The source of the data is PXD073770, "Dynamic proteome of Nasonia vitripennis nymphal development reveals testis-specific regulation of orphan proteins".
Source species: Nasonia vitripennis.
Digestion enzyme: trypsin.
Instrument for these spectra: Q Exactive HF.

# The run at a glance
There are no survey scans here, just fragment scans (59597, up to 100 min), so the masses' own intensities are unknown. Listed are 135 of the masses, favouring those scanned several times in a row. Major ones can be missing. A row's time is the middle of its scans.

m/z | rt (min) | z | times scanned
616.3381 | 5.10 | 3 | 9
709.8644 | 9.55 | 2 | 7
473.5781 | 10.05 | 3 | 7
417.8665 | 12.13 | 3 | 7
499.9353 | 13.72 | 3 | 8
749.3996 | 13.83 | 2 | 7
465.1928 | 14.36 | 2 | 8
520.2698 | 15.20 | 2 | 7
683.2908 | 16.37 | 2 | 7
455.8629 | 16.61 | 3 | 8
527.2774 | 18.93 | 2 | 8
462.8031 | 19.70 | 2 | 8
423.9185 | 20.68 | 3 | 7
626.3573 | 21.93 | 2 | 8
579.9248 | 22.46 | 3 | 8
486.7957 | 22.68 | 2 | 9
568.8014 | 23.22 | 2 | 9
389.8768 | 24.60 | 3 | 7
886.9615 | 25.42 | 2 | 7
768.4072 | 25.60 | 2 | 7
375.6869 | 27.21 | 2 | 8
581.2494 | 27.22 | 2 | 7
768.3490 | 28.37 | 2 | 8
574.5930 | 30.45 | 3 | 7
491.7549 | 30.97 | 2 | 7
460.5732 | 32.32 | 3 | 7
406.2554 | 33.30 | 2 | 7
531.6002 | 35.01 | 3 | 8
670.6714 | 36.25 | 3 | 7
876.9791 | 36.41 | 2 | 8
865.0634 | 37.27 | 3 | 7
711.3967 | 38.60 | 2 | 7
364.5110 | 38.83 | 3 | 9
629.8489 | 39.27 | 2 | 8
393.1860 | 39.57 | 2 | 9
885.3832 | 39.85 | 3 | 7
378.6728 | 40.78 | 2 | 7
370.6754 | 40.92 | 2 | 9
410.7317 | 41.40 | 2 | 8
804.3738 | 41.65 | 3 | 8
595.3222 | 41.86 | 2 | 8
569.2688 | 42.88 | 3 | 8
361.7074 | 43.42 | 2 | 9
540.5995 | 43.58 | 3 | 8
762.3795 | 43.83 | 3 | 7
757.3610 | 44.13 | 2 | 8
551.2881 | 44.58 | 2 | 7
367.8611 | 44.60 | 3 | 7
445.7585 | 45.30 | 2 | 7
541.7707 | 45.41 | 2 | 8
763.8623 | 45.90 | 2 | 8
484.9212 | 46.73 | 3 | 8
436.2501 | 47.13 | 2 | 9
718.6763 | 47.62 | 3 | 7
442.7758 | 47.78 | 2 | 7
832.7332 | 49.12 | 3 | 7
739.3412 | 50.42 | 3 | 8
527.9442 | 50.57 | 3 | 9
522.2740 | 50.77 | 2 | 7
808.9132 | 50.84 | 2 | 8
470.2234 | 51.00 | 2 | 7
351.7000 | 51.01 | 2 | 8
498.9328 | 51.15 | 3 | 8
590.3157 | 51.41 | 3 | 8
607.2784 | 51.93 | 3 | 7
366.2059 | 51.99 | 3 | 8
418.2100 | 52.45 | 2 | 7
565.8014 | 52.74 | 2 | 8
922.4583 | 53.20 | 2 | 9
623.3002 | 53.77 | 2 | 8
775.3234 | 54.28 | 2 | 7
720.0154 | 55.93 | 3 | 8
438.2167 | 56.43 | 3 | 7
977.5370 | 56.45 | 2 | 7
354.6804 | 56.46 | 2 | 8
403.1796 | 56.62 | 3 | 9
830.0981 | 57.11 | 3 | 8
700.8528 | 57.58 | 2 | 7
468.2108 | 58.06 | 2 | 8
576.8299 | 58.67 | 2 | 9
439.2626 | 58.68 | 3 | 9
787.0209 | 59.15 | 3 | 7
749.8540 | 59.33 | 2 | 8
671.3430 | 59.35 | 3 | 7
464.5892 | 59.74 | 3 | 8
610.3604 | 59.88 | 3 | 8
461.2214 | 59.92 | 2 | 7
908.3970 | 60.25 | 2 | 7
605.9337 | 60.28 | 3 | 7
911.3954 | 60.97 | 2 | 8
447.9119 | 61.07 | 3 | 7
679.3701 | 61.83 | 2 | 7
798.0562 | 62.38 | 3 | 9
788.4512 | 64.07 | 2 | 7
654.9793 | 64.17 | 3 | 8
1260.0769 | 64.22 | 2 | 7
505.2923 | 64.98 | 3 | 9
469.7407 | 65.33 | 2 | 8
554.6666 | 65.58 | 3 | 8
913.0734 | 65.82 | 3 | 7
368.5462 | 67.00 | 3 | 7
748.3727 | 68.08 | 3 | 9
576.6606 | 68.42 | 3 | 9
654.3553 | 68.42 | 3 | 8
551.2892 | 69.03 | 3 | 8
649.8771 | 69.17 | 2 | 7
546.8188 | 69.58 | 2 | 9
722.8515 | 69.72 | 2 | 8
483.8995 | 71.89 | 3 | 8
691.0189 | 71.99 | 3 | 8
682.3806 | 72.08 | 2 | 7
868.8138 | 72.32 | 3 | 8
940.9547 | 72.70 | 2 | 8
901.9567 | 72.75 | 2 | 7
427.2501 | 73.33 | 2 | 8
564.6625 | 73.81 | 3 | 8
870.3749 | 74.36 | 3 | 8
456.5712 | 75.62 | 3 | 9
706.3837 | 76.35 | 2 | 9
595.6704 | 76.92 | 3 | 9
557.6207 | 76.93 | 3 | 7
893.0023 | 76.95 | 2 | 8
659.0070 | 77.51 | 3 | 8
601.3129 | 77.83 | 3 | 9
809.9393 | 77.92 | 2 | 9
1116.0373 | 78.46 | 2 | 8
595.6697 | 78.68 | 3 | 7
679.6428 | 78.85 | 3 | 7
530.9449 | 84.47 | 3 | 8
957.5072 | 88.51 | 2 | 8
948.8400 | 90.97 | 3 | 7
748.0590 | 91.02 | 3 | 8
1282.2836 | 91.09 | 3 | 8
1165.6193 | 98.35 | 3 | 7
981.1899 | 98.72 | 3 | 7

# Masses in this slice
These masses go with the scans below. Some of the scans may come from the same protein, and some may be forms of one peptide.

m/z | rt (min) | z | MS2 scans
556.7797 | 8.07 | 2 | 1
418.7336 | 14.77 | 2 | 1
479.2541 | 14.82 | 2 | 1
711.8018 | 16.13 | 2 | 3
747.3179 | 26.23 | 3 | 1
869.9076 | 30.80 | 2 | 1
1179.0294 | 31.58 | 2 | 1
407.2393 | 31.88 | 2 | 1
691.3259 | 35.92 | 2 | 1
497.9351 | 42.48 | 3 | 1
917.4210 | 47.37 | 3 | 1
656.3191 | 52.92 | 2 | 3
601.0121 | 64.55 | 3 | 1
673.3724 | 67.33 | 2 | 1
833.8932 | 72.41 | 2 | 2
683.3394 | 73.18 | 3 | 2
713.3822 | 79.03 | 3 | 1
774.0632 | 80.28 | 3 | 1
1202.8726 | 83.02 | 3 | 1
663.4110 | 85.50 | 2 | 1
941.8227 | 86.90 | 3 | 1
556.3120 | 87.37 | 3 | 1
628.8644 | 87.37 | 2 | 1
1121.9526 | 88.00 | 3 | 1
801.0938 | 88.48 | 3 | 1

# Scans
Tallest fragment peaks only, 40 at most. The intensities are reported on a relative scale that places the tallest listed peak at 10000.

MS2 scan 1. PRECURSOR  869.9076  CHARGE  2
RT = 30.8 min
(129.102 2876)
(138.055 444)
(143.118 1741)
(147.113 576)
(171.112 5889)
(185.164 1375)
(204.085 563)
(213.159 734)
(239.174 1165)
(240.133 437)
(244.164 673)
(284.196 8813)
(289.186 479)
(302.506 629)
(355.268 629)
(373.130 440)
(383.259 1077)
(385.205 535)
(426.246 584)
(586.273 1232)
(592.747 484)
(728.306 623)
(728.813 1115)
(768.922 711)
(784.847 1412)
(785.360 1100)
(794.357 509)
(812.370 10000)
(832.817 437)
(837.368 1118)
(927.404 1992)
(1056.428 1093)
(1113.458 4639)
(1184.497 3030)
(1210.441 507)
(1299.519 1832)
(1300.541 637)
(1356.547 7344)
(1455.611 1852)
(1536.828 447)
Likeliest peptide: AVLVGDAGEDPEC(+57.02)HAAK (prob. 99%)
Explained peaks: 129.10 y_1-H2O | 143.12 a_2 | 147.11 y_1 | 171.11 b_2 | 185.16 int(VL-CO) | 213.16 int(VL) | 284.20 b_3 | 289.19 y_3 | 355.27 a_4 | 383.26 b_4 | 385.21 int(LVGD) | 426.25 y_4 | 586.27 y_5 | 592.75 y_11++ | 728.31 y_14++ | 784.85 y_15++ | 794.36 y_7-H2O | 812.37 y_7 | 927.40 y_8 | 1056.43 y_9 | 1113.46 y_10 | 1184.50 y_11 | 1299.52 y_12 | 1356.55 y_13 | 1455.61 y_14

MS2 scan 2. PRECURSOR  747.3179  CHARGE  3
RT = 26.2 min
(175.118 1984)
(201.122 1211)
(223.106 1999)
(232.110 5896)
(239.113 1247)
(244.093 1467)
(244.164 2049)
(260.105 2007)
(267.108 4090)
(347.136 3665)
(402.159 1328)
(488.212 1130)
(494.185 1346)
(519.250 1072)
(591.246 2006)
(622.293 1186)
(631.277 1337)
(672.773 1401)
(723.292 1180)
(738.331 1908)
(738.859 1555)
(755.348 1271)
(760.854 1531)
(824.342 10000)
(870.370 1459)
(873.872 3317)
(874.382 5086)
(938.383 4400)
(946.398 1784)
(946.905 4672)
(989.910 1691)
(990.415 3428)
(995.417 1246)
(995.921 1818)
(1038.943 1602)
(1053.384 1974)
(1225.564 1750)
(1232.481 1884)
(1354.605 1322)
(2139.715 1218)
Likeliest peptide: YSNEVTTTYKDC(+57.02)GSDTENR (prob. 99%)
Explained peaks: 175.12 y_1 | 223.11 a_2 | 347.14 b_3-H2O | 494.19 b_4 | 519.25 y_4 | 591.25 y_10++ | 672.77 y_11++ | 723.29 y_12++ | 824.34 y_14++ | 873.87 y_15++ | 874.38 y_15++ iso1 | 938.38 y_16++ | 995.42 y_17++ | 995.92 y_17++ iso1 | 1038.94 y_18++ | 1053.38 y_9

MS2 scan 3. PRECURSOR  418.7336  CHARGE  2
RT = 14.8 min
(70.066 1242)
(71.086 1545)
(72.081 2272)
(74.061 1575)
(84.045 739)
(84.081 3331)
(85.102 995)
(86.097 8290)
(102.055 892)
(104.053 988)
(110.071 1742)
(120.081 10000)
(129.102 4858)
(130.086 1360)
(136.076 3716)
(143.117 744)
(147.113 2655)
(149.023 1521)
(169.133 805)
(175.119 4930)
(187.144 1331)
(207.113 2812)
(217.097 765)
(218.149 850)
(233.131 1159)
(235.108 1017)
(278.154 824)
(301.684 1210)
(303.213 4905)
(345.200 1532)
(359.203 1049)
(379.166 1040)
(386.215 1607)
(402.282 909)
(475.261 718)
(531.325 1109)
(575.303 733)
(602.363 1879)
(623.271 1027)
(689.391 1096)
Likeliest peptide: FSAEVKR (prob. 99%)
Explained peaks: 72.08 V immonium | 84.05 E-H2O immonium | 84.08 K-NH3 immonium | 102.06 E immonium | 120.08 F immonium | 175.12 y_1 | 207.11 a_2 | 217.10 b_2-H2O | 235.11 b_2 | 301.68 y_5++ | 303.21 y_2 | 345.20 y_6++ | 402.28 y_3 | 531.33 y_4 | 602.36 y_5 | 689.39 y_6

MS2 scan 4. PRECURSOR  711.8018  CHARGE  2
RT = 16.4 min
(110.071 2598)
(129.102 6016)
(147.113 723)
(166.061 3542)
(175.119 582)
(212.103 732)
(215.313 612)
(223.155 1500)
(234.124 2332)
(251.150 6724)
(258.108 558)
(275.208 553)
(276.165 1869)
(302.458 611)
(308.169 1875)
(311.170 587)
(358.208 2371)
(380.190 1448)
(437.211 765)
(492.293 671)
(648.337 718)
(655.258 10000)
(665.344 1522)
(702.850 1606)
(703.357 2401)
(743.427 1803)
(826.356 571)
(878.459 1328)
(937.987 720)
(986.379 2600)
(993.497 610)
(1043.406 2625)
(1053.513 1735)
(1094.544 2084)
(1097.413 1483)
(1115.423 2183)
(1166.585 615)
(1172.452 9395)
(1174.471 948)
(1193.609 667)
Likeliest peptide: unknown

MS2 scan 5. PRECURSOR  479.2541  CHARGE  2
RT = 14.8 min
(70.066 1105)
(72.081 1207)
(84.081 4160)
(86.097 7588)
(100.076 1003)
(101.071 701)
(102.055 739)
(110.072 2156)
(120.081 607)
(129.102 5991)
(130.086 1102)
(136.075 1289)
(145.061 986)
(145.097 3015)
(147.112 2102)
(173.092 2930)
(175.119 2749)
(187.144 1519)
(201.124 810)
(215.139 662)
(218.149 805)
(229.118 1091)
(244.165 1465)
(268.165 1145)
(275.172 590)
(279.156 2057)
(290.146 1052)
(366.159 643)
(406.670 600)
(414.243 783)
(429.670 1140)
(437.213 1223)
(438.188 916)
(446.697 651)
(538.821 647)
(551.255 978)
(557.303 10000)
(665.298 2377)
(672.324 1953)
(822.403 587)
Likeliest peptide: ATIDPGQQK (prob. 99%)
Explained peaks: 70.07 P immonium | 84.08 K-NH3 immonium | 86.10 L/I immonium | 101.07 Q immonium | 129.10 y_1-H2O | 130.09 y_1-NH3 | 145.10 a_2 | 147.11 y_1 | 173.09 b_2 | 187.14 int(TI-CO) | 201.12 int(ID-CO) | 215.14 int(TI) | 229.12 int(ID) | 268.17 b_3-H2O | 275.17 y_2 | 279.16 y_5++ | 557.30 y_5 | 672.32 y_6

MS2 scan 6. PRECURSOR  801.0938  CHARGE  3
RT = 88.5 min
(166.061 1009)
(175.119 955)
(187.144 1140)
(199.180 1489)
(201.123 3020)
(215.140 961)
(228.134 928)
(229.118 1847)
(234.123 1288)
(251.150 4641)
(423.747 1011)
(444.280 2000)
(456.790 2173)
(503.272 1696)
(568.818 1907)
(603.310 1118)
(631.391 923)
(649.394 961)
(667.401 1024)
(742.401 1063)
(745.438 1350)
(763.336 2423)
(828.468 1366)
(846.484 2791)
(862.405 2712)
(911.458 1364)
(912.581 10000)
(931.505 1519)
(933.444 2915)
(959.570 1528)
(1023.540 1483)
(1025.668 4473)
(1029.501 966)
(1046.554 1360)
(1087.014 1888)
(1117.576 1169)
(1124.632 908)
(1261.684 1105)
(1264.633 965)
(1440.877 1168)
Likeliest peptide: QLVQNPETLIFALAVC(+57.02)AQQEK picked at isotope +1 (prob. 90%)
Explained peaks: 603.31 y_5 | 763.34 y_6 | 862.41 y_7 | 933.44 y_8 | 1023.54 b_9 | 1029.50 y_9-NH3 | 1117.58 y_10 | 1264.63 y_11
Likely interfering peptide: LHPVALNTISTNILPEILTLVK/3 at m/z 800.48, with 251.15 b_2 | 631.39 b_6 | 745.44 b_7 | 846.48 b_8 | 959.57 b_9 | 1261.68 b_12

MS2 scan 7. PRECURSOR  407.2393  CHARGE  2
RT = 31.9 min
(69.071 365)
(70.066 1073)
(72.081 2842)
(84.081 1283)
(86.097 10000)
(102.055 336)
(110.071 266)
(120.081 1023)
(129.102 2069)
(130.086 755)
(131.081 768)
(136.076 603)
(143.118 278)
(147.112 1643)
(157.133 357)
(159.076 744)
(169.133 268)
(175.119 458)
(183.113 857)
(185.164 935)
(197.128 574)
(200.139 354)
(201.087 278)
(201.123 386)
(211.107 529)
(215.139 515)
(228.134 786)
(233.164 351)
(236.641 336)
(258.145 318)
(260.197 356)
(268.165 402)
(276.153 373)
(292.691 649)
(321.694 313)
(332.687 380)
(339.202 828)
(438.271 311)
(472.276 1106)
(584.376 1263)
Likeliest peptide: ELVPVEK (prob. 35%)
Explained peaks: 70.07 P immonium | 72.08 V immonium | 84.08 K-NH3 immonium | 86.10 L/I immonium | 102.06 a_1 | 129.10 y_1-H2O | 130.09 y_1-NH3 | 147.11 y_1 | 169.13 int(VP-CO) | 197.13 int(VP) | 215.14 a_2 | 236.64 y_4++ | 258.15 y_2-H2O | 276.15 y_2 | 472.28 y_4

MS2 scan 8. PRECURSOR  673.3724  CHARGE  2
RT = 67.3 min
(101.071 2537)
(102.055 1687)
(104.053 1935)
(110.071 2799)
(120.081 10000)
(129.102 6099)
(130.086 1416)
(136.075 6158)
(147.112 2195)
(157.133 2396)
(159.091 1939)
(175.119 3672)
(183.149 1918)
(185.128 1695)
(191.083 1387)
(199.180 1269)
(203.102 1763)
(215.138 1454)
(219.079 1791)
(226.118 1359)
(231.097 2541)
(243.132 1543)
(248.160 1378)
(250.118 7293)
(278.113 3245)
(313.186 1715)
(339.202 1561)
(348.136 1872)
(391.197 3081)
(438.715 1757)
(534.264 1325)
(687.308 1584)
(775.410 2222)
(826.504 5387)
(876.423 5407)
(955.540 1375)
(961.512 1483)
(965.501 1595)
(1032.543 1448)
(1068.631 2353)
Likeliest peptide: NYLEPQLVLEK (prob. 90%)
Explained peaks: 101.07 Q immonium | 102.06 E immonium | 129.10 y_1-H2O | 130.09 y_1-NH3 | 136.08 Y immonium | 147.11 y_1 | 250.12 a_2 | 278.11 b_2 | 339.20 int(PQL) | 391.20 b_3 | 826.50 y_7 | 955.54 y_8 | 1068.63 y_9

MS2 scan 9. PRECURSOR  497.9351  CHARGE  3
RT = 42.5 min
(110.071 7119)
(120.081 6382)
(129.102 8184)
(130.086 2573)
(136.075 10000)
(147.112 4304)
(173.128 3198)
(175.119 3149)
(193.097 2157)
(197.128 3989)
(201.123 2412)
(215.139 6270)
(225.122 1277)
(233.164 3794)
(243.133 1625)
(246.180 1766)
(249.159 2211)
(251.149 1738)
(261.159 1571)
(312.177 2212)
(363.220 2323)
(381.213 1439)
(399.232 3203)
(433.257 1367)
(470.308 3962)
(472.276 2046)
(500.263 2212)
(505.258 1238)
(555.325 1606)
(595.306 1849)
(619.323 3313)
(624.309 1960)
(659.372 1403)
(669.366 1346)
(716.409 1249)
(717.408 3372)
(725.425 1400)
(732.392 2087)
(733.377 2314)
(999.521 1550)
Likeliest peptide: ELIHPAHVVDFSK (prob. 90%)
Explained peaks: 110.07 H immonium | 120.08 F immonium | 129.10 y_1-H2O | 130.09 y_1-NH3 | 147.11 y_1 | 215.14 a_2 | 225.12 b_2-H2O | 243.13 b_2 | 381.21 y_3 | 500.26 y_9++ | 595.31 y_5 | 999.52 y_9

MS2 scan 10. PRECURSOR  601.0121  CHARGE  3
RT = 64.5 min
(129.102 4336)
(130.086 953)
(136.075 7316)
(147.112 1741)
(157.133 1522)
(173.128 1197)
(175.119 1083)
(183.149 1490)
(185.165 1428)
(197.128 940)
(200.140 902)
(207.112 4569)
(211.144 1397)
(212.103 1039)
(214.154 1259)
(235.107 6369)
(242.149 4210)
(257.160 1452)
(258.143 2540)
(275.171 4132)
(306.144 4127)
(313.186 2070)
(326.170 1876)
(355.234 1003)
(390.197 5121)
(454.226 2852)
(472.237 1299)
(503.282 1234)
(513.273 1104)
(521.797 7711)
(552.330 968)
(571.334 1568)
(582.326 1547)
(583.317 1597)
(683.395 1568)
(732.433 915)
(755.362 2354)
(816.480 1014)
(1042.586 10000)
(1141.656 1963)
Likeliest peptide: YAALQIVPNVDKLGTAK (prob. 90%)
Explained peaks: 129.10 y_1-H2O | 130.09 y_1-NH3 | 136.08 Y immonium | 147.11 y_1 | 197.13 int(VP) | 200.14 y_2-H2O | 207.11 a_2 | 212.10 int(PN) | 214.15 int(LQ-CO) | 235.11 b_2 | 242.15 int(LQ) | 306.14 b_3 | 313.19 int(ALQ) | 355.23 int(LQI) | 521.80 y_10++ | 571.33 y_11++ | 683.40 y_13-NH3++ | 1042.59 y_10 | 1141.66 y_11

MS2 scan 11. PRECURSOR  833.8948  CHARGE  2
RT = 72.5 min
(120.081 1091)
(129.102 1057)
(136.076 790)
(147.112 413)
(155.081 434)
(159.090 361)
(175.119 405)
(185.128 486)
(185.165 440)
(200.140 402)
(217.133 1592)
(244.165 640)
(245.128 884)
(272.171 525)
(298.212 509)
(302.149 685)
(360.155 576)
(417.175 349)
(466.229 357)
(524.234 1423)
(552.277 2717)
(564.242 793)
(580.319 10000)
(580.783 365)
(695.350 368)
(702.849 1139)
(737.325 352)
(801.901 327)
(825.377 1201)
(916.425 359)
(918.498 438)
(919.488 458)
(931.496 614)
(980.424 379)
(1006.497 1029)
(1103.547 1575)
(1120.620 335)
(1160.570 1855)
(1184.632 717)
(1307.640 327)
Likeliest peptide: FDPFGPPDVDPPNPR (prob. 99%)
Explained peaks: 120.08 F immonium | 155.08 int(GP) | 175.12 y_1 | 217.13 int(PF-CO) | 245.13 int(PF) | 272.17 y_2 | 302.15 int(PFG) | 360.16 b_3 | 417.18 int(DPFG) | 524.23 int(PPDVD) | 552.28 y_10++ | 564.24 b_5 | 580.32 y_5 | 580.78 y_11++ | 695.35 y_6 | 702.85 y_13++ | 825.38 precursor-NH3++ | 1006.50 y_9 | 1103.55 y_10 | 1160.57 y_11 | 1307.64 y_12

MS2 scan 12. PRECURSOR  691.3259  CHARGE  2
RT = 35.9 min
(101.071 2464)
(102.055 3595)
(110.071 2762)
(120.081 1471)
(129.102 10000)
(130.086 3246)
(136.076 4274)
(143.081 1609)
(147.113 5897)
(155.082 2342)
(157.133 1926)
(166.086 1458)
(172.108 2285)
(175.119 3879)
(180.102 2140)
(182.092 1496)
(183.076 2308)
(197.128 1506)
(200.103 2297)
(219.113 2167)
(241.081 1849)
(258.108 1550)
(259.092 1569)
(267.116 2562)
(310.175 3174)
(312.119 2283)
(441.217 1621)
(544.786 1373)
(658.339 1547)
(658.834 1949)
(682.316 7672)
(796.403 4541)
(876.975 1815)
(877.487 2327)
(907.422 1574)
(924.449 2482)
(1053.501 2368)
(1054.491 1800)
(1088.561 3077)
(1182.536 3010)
Likeliest peptide: QAEEQLNQMYK (prob. 99%)
Explained peaks: 101.07 a_1 | 102.06 E immonium | 129.10 y_1-H2O | 130.09 y_1-NH3 | 136.08 Y immonium | 147.11 y_1 | 172.11 a_2 | 182.09 b_2-H2O | 183.08 b_2-NH3 | 200.10 b_2 | 241.08 int(EE-H2O) | 258.11 int(EQ) | 259.09 int(EE) | 310.18 y_2 | 312.12 b_3-NH3 | 441.22 y_3 | 682.32 precursor-H2O++ | 796.40 y_6 | 907.42 y_7-NH3 | 924.45 y_7 | 1053.50 y_8 | 1182.54 y_9

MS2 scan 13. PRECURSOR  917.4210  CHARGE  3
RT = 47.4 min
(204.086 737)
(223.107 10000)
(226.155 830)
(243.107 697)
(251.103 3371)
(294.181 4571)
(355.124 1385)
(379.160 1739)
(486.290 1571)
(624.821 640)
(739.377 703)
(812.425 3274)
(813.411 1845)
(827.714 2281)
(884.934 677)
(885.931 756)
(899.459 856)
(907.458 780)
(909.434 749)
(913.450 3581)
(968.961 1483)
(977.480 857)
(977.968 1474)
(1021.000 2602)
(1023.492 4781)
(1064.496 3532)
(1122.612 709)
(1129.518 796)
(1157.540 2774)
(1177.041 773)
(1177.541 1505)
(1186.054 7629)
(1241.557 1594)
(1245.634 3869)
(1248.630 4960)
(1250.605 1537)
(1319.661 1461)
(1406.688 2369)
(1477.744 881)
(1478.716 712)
Likeliest peptide: unidentified

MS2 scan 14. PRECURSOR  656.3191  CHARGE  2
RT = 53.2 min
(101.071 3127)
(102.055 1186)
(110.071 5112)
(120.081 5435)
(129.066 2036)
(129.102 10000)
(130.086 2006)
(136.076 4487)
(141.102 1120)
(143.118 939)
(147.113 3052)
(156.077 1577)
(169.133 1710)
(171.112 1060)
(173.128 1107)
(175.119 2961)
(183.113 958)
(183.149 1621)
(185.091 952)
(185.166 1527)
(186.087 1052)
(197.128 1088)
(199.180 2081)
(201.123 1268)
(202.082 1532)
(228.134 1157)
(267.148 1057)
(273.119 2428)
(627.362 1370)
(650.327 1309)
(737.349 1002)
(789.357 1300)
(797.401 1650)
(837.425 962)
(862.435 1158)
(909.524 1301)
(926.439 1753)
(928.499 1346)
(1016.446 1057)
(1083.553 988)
Likeliest peptide: SGGAIEFGSAM(+15.99)LR (prob. 99%)
Explained peaks: 102.06 E immonium | 120.08 F immonium | 175.12 y_1 | 186.09 int(GGA) | 202.08 b_3 | 273.12 b_4 | 650.33 y_6 | 797.40 y_7 | 862.44 y_8-CH4SO | 926.44 y_8

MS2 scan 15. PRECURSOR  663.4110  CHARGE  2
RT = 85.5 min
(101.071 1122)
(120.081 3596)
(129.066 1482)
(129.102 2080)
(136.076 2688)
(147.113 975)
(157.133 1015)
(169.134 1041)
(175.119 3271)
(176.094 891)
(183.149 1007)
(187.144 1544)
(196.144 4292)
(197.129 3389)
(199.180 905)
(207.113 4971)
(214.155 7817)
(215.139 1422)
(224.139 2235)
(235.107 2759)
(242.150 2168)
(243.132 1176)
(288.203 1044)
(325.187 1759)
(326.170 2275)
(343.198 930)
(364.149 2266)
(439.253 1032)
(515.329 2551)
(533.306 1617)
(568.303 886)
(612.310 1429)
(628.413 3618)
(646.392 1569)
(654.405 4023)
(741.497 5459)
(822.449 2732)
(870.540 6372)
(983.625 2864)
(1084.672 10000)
Likeliest peptide: QITLELLNIIR (prob. 99%)
Explained peaks: 101.07 a_1 | 175.12 y_1 | 187.14 int(IT-CO) | 197.13 int(IT-H2O) | 214.16 a_2 | 215.14 int(IT) | 224.14 b_2-H2O | 242.15 b_2 | 243.13 int(LE) | 288.20 y_2 | 325.19 b_3-H2O | 326.17 b_3-NH3 | 343.20 b_3 | 439.25 b_4-NH3 | 515.33 y_4 | 568.30 b_5-NH3 | 628.41 y_5 | 654.41 precursor-H2O++ | 741.50 y_6 | 870.54 y_7 | 983.63 y_8 | 1084.67 y_9

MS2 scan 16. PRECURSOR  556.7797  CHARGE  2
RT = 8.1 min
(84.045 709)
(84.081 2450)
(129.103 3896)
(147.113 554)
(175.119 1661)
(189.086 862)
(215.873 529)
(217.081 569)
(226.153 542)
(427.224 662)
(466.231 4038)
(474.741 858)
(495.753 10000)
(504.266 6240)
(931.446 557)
Likeliest peptide: none found

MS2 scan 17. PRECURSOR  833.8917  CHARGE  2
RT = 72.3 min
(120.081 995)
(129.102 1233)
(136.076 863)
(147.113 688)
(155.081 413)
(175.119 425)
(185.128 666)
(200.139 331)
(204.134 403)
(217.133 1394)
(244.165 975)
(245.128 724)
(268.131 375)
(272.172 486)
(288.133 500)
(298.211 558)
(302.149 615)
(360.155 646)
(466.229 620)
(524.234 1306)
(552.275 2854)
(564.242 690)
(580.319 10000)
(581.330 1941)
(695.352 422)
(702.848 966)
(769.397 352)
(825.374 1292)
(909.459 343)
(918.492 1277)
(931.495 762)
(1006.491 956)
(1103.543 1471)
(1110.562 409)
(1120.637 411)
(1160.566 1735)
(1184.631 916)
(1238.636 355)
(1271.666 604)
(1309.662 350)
The same precursor as scan 11 and at about the same time. Recurring here: scan 11's y_2, y_5, y_6, y_9, y_10, y_10++, y_11 and y_13++.
Likeliest peptide: FDPFGPPDVDPPNPR (prob. 90%)
Explained peaks: 120.08 F immonium | 155.08 int(GP) | 175.12 y_1 | 217.13 int(PF-CO) | 245.13 int(PF) | 272.17 y_2 | 302.15 int(PFG) | 360.16 b_3 | 524.23 int(PPDVD) | 552.28 y_10++ | 564.24 b_5 | 580.32 y_5 | 695.35 y_6 | 702.85 y_13++ | 825.37 precursor-NH3++ | 1006.49 y_9 | 1103.54 y_10 | 1160.57 y_11
Likely interfering peptide: IAIVSPGVPM(+15.99)EIALNK/2 at m/z 834.47, with 147.11 y_1 | 185.13 b_2 | 298.21 b_3 | 931.50 y_8 | 1184.63 y_11 | 1271.67 y_12

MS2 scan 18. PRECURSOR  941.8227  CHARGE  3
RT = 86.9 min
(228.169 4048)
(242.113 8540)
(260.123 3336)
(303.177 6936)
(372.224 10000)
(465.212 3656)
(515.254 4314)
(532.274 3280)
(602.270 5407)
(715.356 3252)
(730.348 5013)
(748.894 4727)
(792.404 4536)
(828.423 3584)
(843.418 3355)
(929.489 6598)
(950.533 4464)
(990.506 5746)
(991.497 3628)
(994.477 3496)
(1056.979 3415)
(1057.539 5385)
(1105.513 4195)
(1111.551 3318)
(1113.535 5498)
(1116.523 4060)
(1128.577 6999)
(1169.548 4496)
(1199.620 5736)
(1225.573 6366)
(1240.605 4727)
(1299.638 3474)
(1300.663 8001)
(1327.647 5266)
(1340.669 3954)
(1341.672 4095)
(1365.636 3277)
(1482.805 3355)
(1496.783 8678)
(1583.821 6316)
Likeliest peptide: VKFDIFEDFVSPVTAAQTLLHSAC(+57.02)K (prob. 99%)
Explained peaks: 228.17 b_2 | 465.21 y_4 | 602.27 y_5 | 715.36 y_6 | 748.89 y_14++ | 792.40 y_15++ | 929.49 y_8 | 994.48 b_8 | 1057.54 y_9 | 1111.55 y_10-NH3 | 1128.58 y_10 | 1199.62 y_11 | 1240.61 b_10 | 1300.66 y_12 | 1327.65 b_11 | 1496.78 y_14 | 1583.82 y_15

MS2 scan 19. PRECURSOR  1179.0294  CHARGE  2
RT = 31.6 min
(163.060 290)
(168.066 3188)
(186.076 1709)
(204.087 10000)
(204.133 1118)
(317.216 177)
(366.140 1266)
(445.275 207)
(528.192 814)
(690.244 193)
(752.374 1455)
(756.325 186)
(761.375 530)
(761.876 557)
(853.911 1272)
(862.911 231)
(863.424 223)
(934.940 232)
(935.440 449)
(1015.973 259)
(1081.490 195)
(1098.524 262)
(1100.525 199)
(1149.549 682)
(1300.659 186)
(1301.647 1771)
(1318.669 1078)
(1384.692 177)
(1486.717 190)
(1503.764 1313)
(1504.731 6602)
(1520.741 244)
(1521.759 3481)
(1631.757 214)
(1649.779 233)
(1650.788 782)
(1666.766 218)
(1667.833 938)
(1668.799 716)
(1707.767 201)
Likeliest peptide: unknown

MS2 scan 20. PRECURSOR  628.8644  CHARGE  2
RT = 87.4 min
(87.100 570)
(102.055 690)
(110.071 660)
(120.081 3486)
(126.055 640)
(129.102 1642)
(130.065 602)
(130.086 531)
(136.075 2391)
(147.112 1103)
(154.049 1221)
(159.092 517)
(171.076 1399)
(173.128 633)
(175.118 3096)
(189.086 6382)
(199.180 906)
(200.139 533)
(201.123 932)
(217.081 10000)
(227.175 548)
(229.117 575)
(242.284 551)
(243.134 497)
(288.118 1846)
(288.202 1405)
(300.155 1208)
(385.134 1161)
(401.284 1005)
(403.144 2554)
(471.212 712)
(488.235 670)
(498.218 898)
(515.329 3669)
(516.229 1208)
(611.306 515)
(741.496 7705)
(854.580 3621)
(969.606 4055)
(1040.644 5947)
Likeliest peptide: SEADLLLNLLR (prob. 99%)
Explained peaks: 102.06 E immonium | 175.12 y_1 | 189.09 a_2 | 199.18 int(LL-CO) | 201.12 int(DL-CO) | 217.08 b_2 | 227.18 int(LL) | 229.12 int(DL) | 288.12 b_3 | 288.20 y_2 | 300.16 int(ADL) | 385.13 b_4-H2O | 401.28 y_3 | 403.14 b_4 | 488.24 a_5 | 498.22 b_5-H2O | 515.33 y_4 | 516.23 b_5 | 611.31 b_6-H2O | 741.50 y_6 | 854.58 y_7 | 969.61 y_8 | 1040.64 y_9

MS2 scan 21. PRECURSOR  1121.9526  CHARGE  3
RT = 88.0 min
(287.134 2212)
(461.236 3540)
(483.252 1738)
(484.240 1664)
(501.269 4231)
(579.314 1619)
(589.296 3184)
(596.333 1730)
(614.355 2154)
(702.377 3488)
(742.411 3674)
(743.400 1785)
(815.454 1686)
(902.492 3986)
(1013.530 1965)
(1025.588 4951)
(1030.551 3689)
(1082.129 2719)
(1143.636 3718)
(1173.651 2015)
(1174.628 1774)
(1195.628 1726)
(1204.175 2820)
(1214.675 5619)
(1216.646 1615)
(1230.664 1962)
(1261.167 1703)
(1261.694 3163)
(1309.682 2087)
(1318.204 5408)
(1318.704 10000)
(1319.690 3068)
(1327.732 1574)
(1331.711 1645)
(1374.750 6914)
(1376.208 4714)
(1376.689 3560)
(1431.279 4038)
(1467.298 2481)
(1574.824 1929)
Likeliest peptide: LTTNALLNDQDLPVRVEAAIALQSLLQAQDK picked at isotope +2 (prob. 98%)
Explained peaks: 287.13 int(TNA) | 461.24 y_4 | 483.25 b_5-H2O | 484.24 b_5-NH3 | 501.27 b_5 | 589.30 y_5 | 596.33 b_6-H2O | 614.36 b_6 | 702.38 y_6 | 815.45 y_7 | 902.49 y_8 | 1013.53 y_9-NH3 | 1025.59 y_19++ | 1030.55 y_9 | 1082.13 y_20++ | 1143.64 y_10 | 1214.68 y_11 | 1230.66 b_23++ | 1261.17 y_23++ | 1309.68 y_24-NH3++ | 1318.20 y_24++ | 1318.70 y_24++ iso1 | 1374.75 y_25++ | 1431.28 y_26++

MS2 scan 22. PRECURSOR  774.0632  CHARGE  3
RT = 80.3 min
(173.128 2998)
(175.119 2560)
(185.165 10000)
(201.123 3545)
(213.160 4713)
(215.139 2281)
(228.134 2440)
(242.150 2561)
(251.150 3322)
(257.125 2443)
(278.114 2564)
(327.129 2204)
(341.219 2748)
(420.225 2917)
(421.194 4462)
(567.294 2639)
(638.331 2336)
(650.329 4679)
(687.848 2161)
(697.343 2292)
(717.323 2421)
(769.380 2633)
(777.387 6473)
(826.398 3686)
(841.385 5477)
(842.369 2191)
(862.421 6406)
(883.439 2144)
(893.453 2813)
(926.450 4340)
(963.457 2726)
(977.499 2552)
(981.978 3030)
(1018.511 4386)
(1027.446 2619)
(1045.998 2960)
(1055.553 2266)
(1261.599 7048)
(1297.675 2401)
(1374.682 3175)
Likeliest peptide: VLQQSLNYIDQGVSHAFSWK (prob. 99%)
Explained peaks: 173.13 int(SL-CO) | 185.17 a_2 | 201.12 int(SL) | 213.16 b_2 | 228.13 int(LN) | 242.15 int(LQ) | 257.13 int(QQ) | 278.11 int(NY) | 341.22 b_3 | 420.23 y_3 | 567.29 y_4 | 638.33 y_5 | 687.85 y_12++ | 769.38 y_13++ | 826.40 y_14++ | 862.42 y_7 | 926.45 y_16++ | 981.98 y_17-NH3++ | 1018.51 y_9 | 1046.00 y_18-NH3++ | 1261.60 y_11 | 1374.68 y_12

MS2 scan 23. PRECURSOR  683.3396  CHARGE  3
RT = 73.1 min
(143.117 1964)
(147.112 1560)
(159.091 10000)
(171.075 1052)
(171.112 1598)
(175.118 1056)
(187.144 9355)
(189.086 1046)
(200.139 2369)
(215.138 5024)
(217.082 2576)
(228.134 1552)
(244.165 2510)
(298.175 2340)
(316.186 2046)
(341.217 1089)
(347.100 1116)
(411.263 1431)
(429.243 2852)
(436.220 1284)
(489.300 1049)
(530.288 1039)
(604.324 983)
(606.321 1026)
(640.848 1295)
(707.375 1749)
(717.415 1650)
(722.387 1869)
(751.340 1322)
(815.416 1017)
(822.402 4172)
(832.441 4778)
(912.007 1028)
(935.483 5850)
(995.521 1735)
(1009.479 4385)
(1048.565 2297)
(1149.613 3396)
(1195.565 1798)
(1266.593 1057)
Likeliest peptide: TDTTWYTALTNHLTPGQK (prob. 90%)
Explained peaks: 147.11 y_1 | 159.09 W immonium | 189.09 a_2 | 217.08 b_2 | 429.24 y_4 | 530.29 y_5 | 640.85 y_12++ | 722.39 y_13++ | 751.34 b_13-NH3++ | 815.42 y_14++ | 995.52 y_9
Likely interfering peptide: TLTIIDTGIGMTK/2 at m/z 682.38, with 215.14 b_2 | 316.19 b_3 | 436.22 y_4 | 606.32 y_6 | 707.38 y_7 | 822.40 y_8 | 935.48 y_9 | 1048.57 y_10 | 1149.61 y_11

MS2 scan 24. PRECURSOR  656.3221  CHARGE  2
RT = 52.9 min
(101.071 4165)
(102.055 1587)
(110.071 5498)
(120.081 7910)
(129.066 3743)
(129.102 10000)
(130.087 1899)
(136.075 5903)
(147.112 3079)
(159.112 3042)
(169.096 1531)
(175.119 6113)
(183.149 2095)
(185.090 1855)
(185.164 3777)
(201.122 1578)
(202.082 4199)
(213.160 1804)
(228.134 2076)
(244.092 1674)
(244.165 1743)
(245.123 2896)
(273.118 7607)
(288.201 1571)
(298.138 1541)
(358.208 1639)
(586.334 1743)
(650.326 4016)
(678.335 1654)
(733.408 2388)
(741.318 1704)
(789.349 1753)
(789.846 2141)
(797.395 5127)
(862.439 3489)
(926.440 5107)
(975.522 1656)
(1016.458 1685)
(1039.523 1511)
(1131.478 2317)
The same precursor as scan 14 and at about the same time. Shared peaks include scan 14's b_3, b_4, y_1, y_6, y_7 and y_8.
Likeliest peptide: SGGAIEFGSAM(+15.99)LR (prob. 99%)
Explained peaks: 102.06 E immonium | 120.08 F immonium | 175.12 y_1 | 202.08 b_3 | 245.12 a_4 | 273.12 b_4 | 288.20 y_2 | 650.33 y_6 | 797.40 y_7 | 862.44 y_8-CH4SO | 926.44 y_8 | 975.52 y_9-CH4SO | 1039.52 y_9

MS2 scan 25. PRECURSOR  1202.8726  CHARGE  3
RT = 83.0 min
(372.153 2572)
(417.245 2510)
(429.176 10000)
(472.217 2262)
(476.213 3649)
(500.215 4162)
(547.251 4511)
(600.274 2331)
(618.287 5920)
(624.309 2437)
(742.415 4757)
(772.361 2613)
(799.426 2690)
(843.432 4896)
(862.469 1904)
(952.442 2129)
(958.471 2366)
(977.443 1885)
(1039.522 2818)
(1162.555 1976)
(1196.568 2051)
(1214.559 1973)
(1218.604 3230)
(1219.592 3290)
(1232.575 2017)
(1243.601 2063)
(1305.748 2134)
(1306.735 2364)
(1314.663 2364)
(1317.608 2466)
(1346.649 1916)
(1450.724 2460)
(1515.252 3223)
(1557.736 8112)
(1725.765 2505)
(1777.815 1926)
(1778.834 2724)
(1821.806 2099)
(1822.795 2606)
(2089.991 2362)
Likeliest peptide: no reliable match

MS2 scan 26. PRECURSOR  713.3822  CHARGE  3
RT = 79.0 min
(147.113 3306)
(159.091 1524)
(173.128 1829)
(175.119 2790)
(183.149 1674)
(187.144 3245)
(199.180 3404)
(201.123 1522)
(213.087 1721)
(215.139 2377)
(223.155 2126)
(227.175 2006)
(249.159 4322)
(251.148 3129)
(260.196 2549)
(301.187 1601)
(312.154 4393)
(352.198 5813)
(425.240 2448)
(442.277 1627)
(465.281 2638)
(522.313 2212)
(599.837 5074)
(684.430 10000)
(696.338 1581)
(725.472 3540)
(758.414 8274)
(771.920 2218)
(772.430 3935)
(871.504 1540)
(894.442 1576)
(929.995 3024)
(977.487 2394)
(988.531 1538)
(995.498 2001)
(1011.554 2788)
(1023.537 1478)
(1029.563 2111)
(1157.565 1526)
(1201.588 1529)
Likeliest peptide: LLADHC(+57.02)ALTIGTLGENIGLR picked at isotope +1 (prob. 90%)
Explained peaks: 175.12 y_1 | 199.18 a_2 | 227.18 b_2 | 758.41 y_7 | 871.50 y_8 | 894.44 b_8 | 977.49 b_9-H2O | 995.50 b_9 | 1011.55 y_10-H2O | 1029.56 y_10

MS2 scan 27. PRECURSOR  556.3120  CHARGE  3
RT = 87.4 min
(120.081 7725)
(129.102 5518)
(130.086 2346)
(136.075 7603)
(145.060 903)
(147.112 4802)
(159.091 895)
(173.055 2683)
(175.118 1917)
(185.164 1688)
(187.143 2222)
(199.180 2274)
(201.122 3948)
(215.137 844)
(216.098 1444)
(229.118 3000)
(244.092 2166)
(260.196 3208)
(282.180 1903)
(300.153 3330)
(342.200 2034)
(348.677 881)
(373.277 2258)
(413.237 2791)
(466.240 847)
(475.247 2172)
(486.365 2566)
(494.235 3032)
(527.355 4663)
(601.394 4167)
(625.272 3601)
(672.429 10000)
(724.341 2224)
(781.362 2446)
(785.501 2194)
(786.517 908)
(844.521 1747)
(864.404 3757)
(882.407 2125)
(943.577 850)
Likeliest peptide: DGALHMVGTLADILLK (prob. 99%)
Explained peaks: 129.10 y_1-H2O | 130.09 y_1-NH3 | 145.06 a_2 | 147.11 y_1 | 173.06 b_2 | 187.14 y_3++ | 201.12 int(DI-CO) | 215.14 int(TL) | 216.10 a_3 | 229.12 int(DI) | 244.09 b_3 | 260.20 y_2 | 300.15 int(LAD) | 342.20 int(DIL) | 373.28 y_3 | 413.24 int(LADI) | 466.24 a_5 | 486.37 y_4 | 494.24 b_5 | 601.39 y_5 | 625.27 b_6 | 672.43 y_6 | 724.34 b_7 | 781.36 b_8 | 785.50 y_7 | 864.40 b_9-H2O | 882.41 b_9 | 943.58 y_9

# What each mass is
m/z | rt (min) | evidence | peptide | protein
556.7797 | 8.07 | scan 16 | unknown | -
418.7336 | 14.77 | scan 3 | FSAEVKR | Cytoplasmic FMR1-interacting protein (A0A7M7T8U5)
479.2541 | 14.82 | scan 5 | ATIDPGQQK | Importin N-terminal domain-containing protein (A0A7M7QBI2)
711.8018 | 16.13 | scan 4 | unknown | -
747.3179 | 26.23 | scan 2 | YSNEVTTTYKDC(+57.02)GSDTENR | Cytoplasmic FMR1-interacting protein (A0A7M7T8U5)
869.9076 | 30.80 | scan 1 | AVLVGDAGEDPEC(+57.02)HAAK | Importin N-terminal domain-containing protein (A0A7M7QBI2)
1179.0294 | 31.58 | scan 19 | unknown | -
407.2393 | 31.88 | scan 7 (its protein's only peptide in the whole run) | ELVPVEK (only a guess) | Pescadillo homolog (A0A7M7G370), if the peptide is right (rests on one peptide)
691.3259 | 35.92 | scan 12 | QAEEQLNQMYK | Importin N-terminal domain-containing protein (A0A7M7QBI2)
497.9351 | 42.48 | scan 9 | ELIHPAHVVDFSK | Periodic tryptophan protein 1 homolog (A0A7M7G175)
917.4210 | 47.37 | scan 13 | unknown | -
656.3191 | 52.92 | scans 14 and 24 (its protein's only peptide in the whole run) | SGGAIEFGSAM(+15.99)LR | GRAM domain-containing protein (A0A7M7G6K5) (rests on one peptide)
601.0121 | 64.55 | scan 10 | YAALQIVPNVDKLGTAK | Cytoplasmic FMR1-interacting protein (A0A7M7T8U5)
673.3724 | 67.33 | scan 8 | NYLEPQLVLEK | Periodic tryptophan protein 1 homolog (A0A7M7G175)
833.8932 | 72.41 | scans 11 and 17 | FDPFGPPDVDPPNPR | Proteasome inhibitor PI31 subunit (A0A7M7G7Z4)
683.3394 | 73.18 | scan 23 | TDTTWYTALTNHLTPGQK | Importin N-terminal domain-containing protein (A0A7M7QBI2)
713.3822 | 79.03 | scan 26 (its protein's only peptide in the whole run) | LLADHC(+57.02)ALTIGTLGENIGLR picked at isotope +1 | Elongation factor Ts, mitochondrial (A0A7M7H8T5) (rests on one peptide)
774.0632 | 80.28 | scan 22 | VLQQSLNYIDQGVSHAFSWK | Importin N-terminal domain-containing protein (A0A7M7QBI2)
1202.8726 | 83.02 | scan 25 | unknown | -
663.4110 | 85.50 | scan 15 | QITLELLNIIR | Importin N-terminal domain-containing protein (A0A7M7QBI2)
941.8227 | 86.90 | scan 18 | VKFDIFEDFVSPVTAAQTLLHSAC(+57.02)K | Importin N-terminal domain-containing protein (A0A7M7QBI2)
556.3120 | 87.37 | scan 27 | DGALHMVGTLADILLK | Importin N-terminal domain-containing protein (A0A7M7QBI2)
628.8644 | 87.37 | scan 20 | SEADLLLNLLR | Proteasome inhibitor PI31 subunit (A0A7M7G7Z4)
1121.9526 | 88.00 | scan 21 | LTTNALLNDQDLPVRVEAAIALQSLLQAQDK picked at isotope +2 | Importin N-terminal domain-containing protein (A0A7M7QBI2)
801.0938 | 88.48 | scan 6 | QLVQNPETLIFALAVC(+57.02)AQQEK picked at isotope +1 | -

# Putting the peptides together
- Scans 1, 5, 12, 15, 18, 21, 22, 23 and 27: 9 peptides of Importin N-terminal domain-containing protein (A0A7M7QBI2). These scans cover residues 64-83, 374-393, 431-455, 483-498, 553-583, 594-604, 774-790 and 1040-1057 of its 1105 residues.
- Scans 2, 3 and 10: 3 peptides of Cytoplasmic FMR1-interacting protein (A0A7M7T8U5). These scans cover residues 137-143, 367-385 and 1076-1092 of its 1291 residues.
- Scans 8 and 9: 2 peptides of Periodic tryptophan protein 1 homolog (100114956, A0A7M7G175). These scans cover residues 399-409 and 459-471 of its 515 residues.
- Scans 11, 17 and 20: 2 peptides of Proteasome inhibitor PI31 subunit (100122261, A0A7M7G7Z4). These scans cover residues 92-102 and 267-281 of its 300 residues.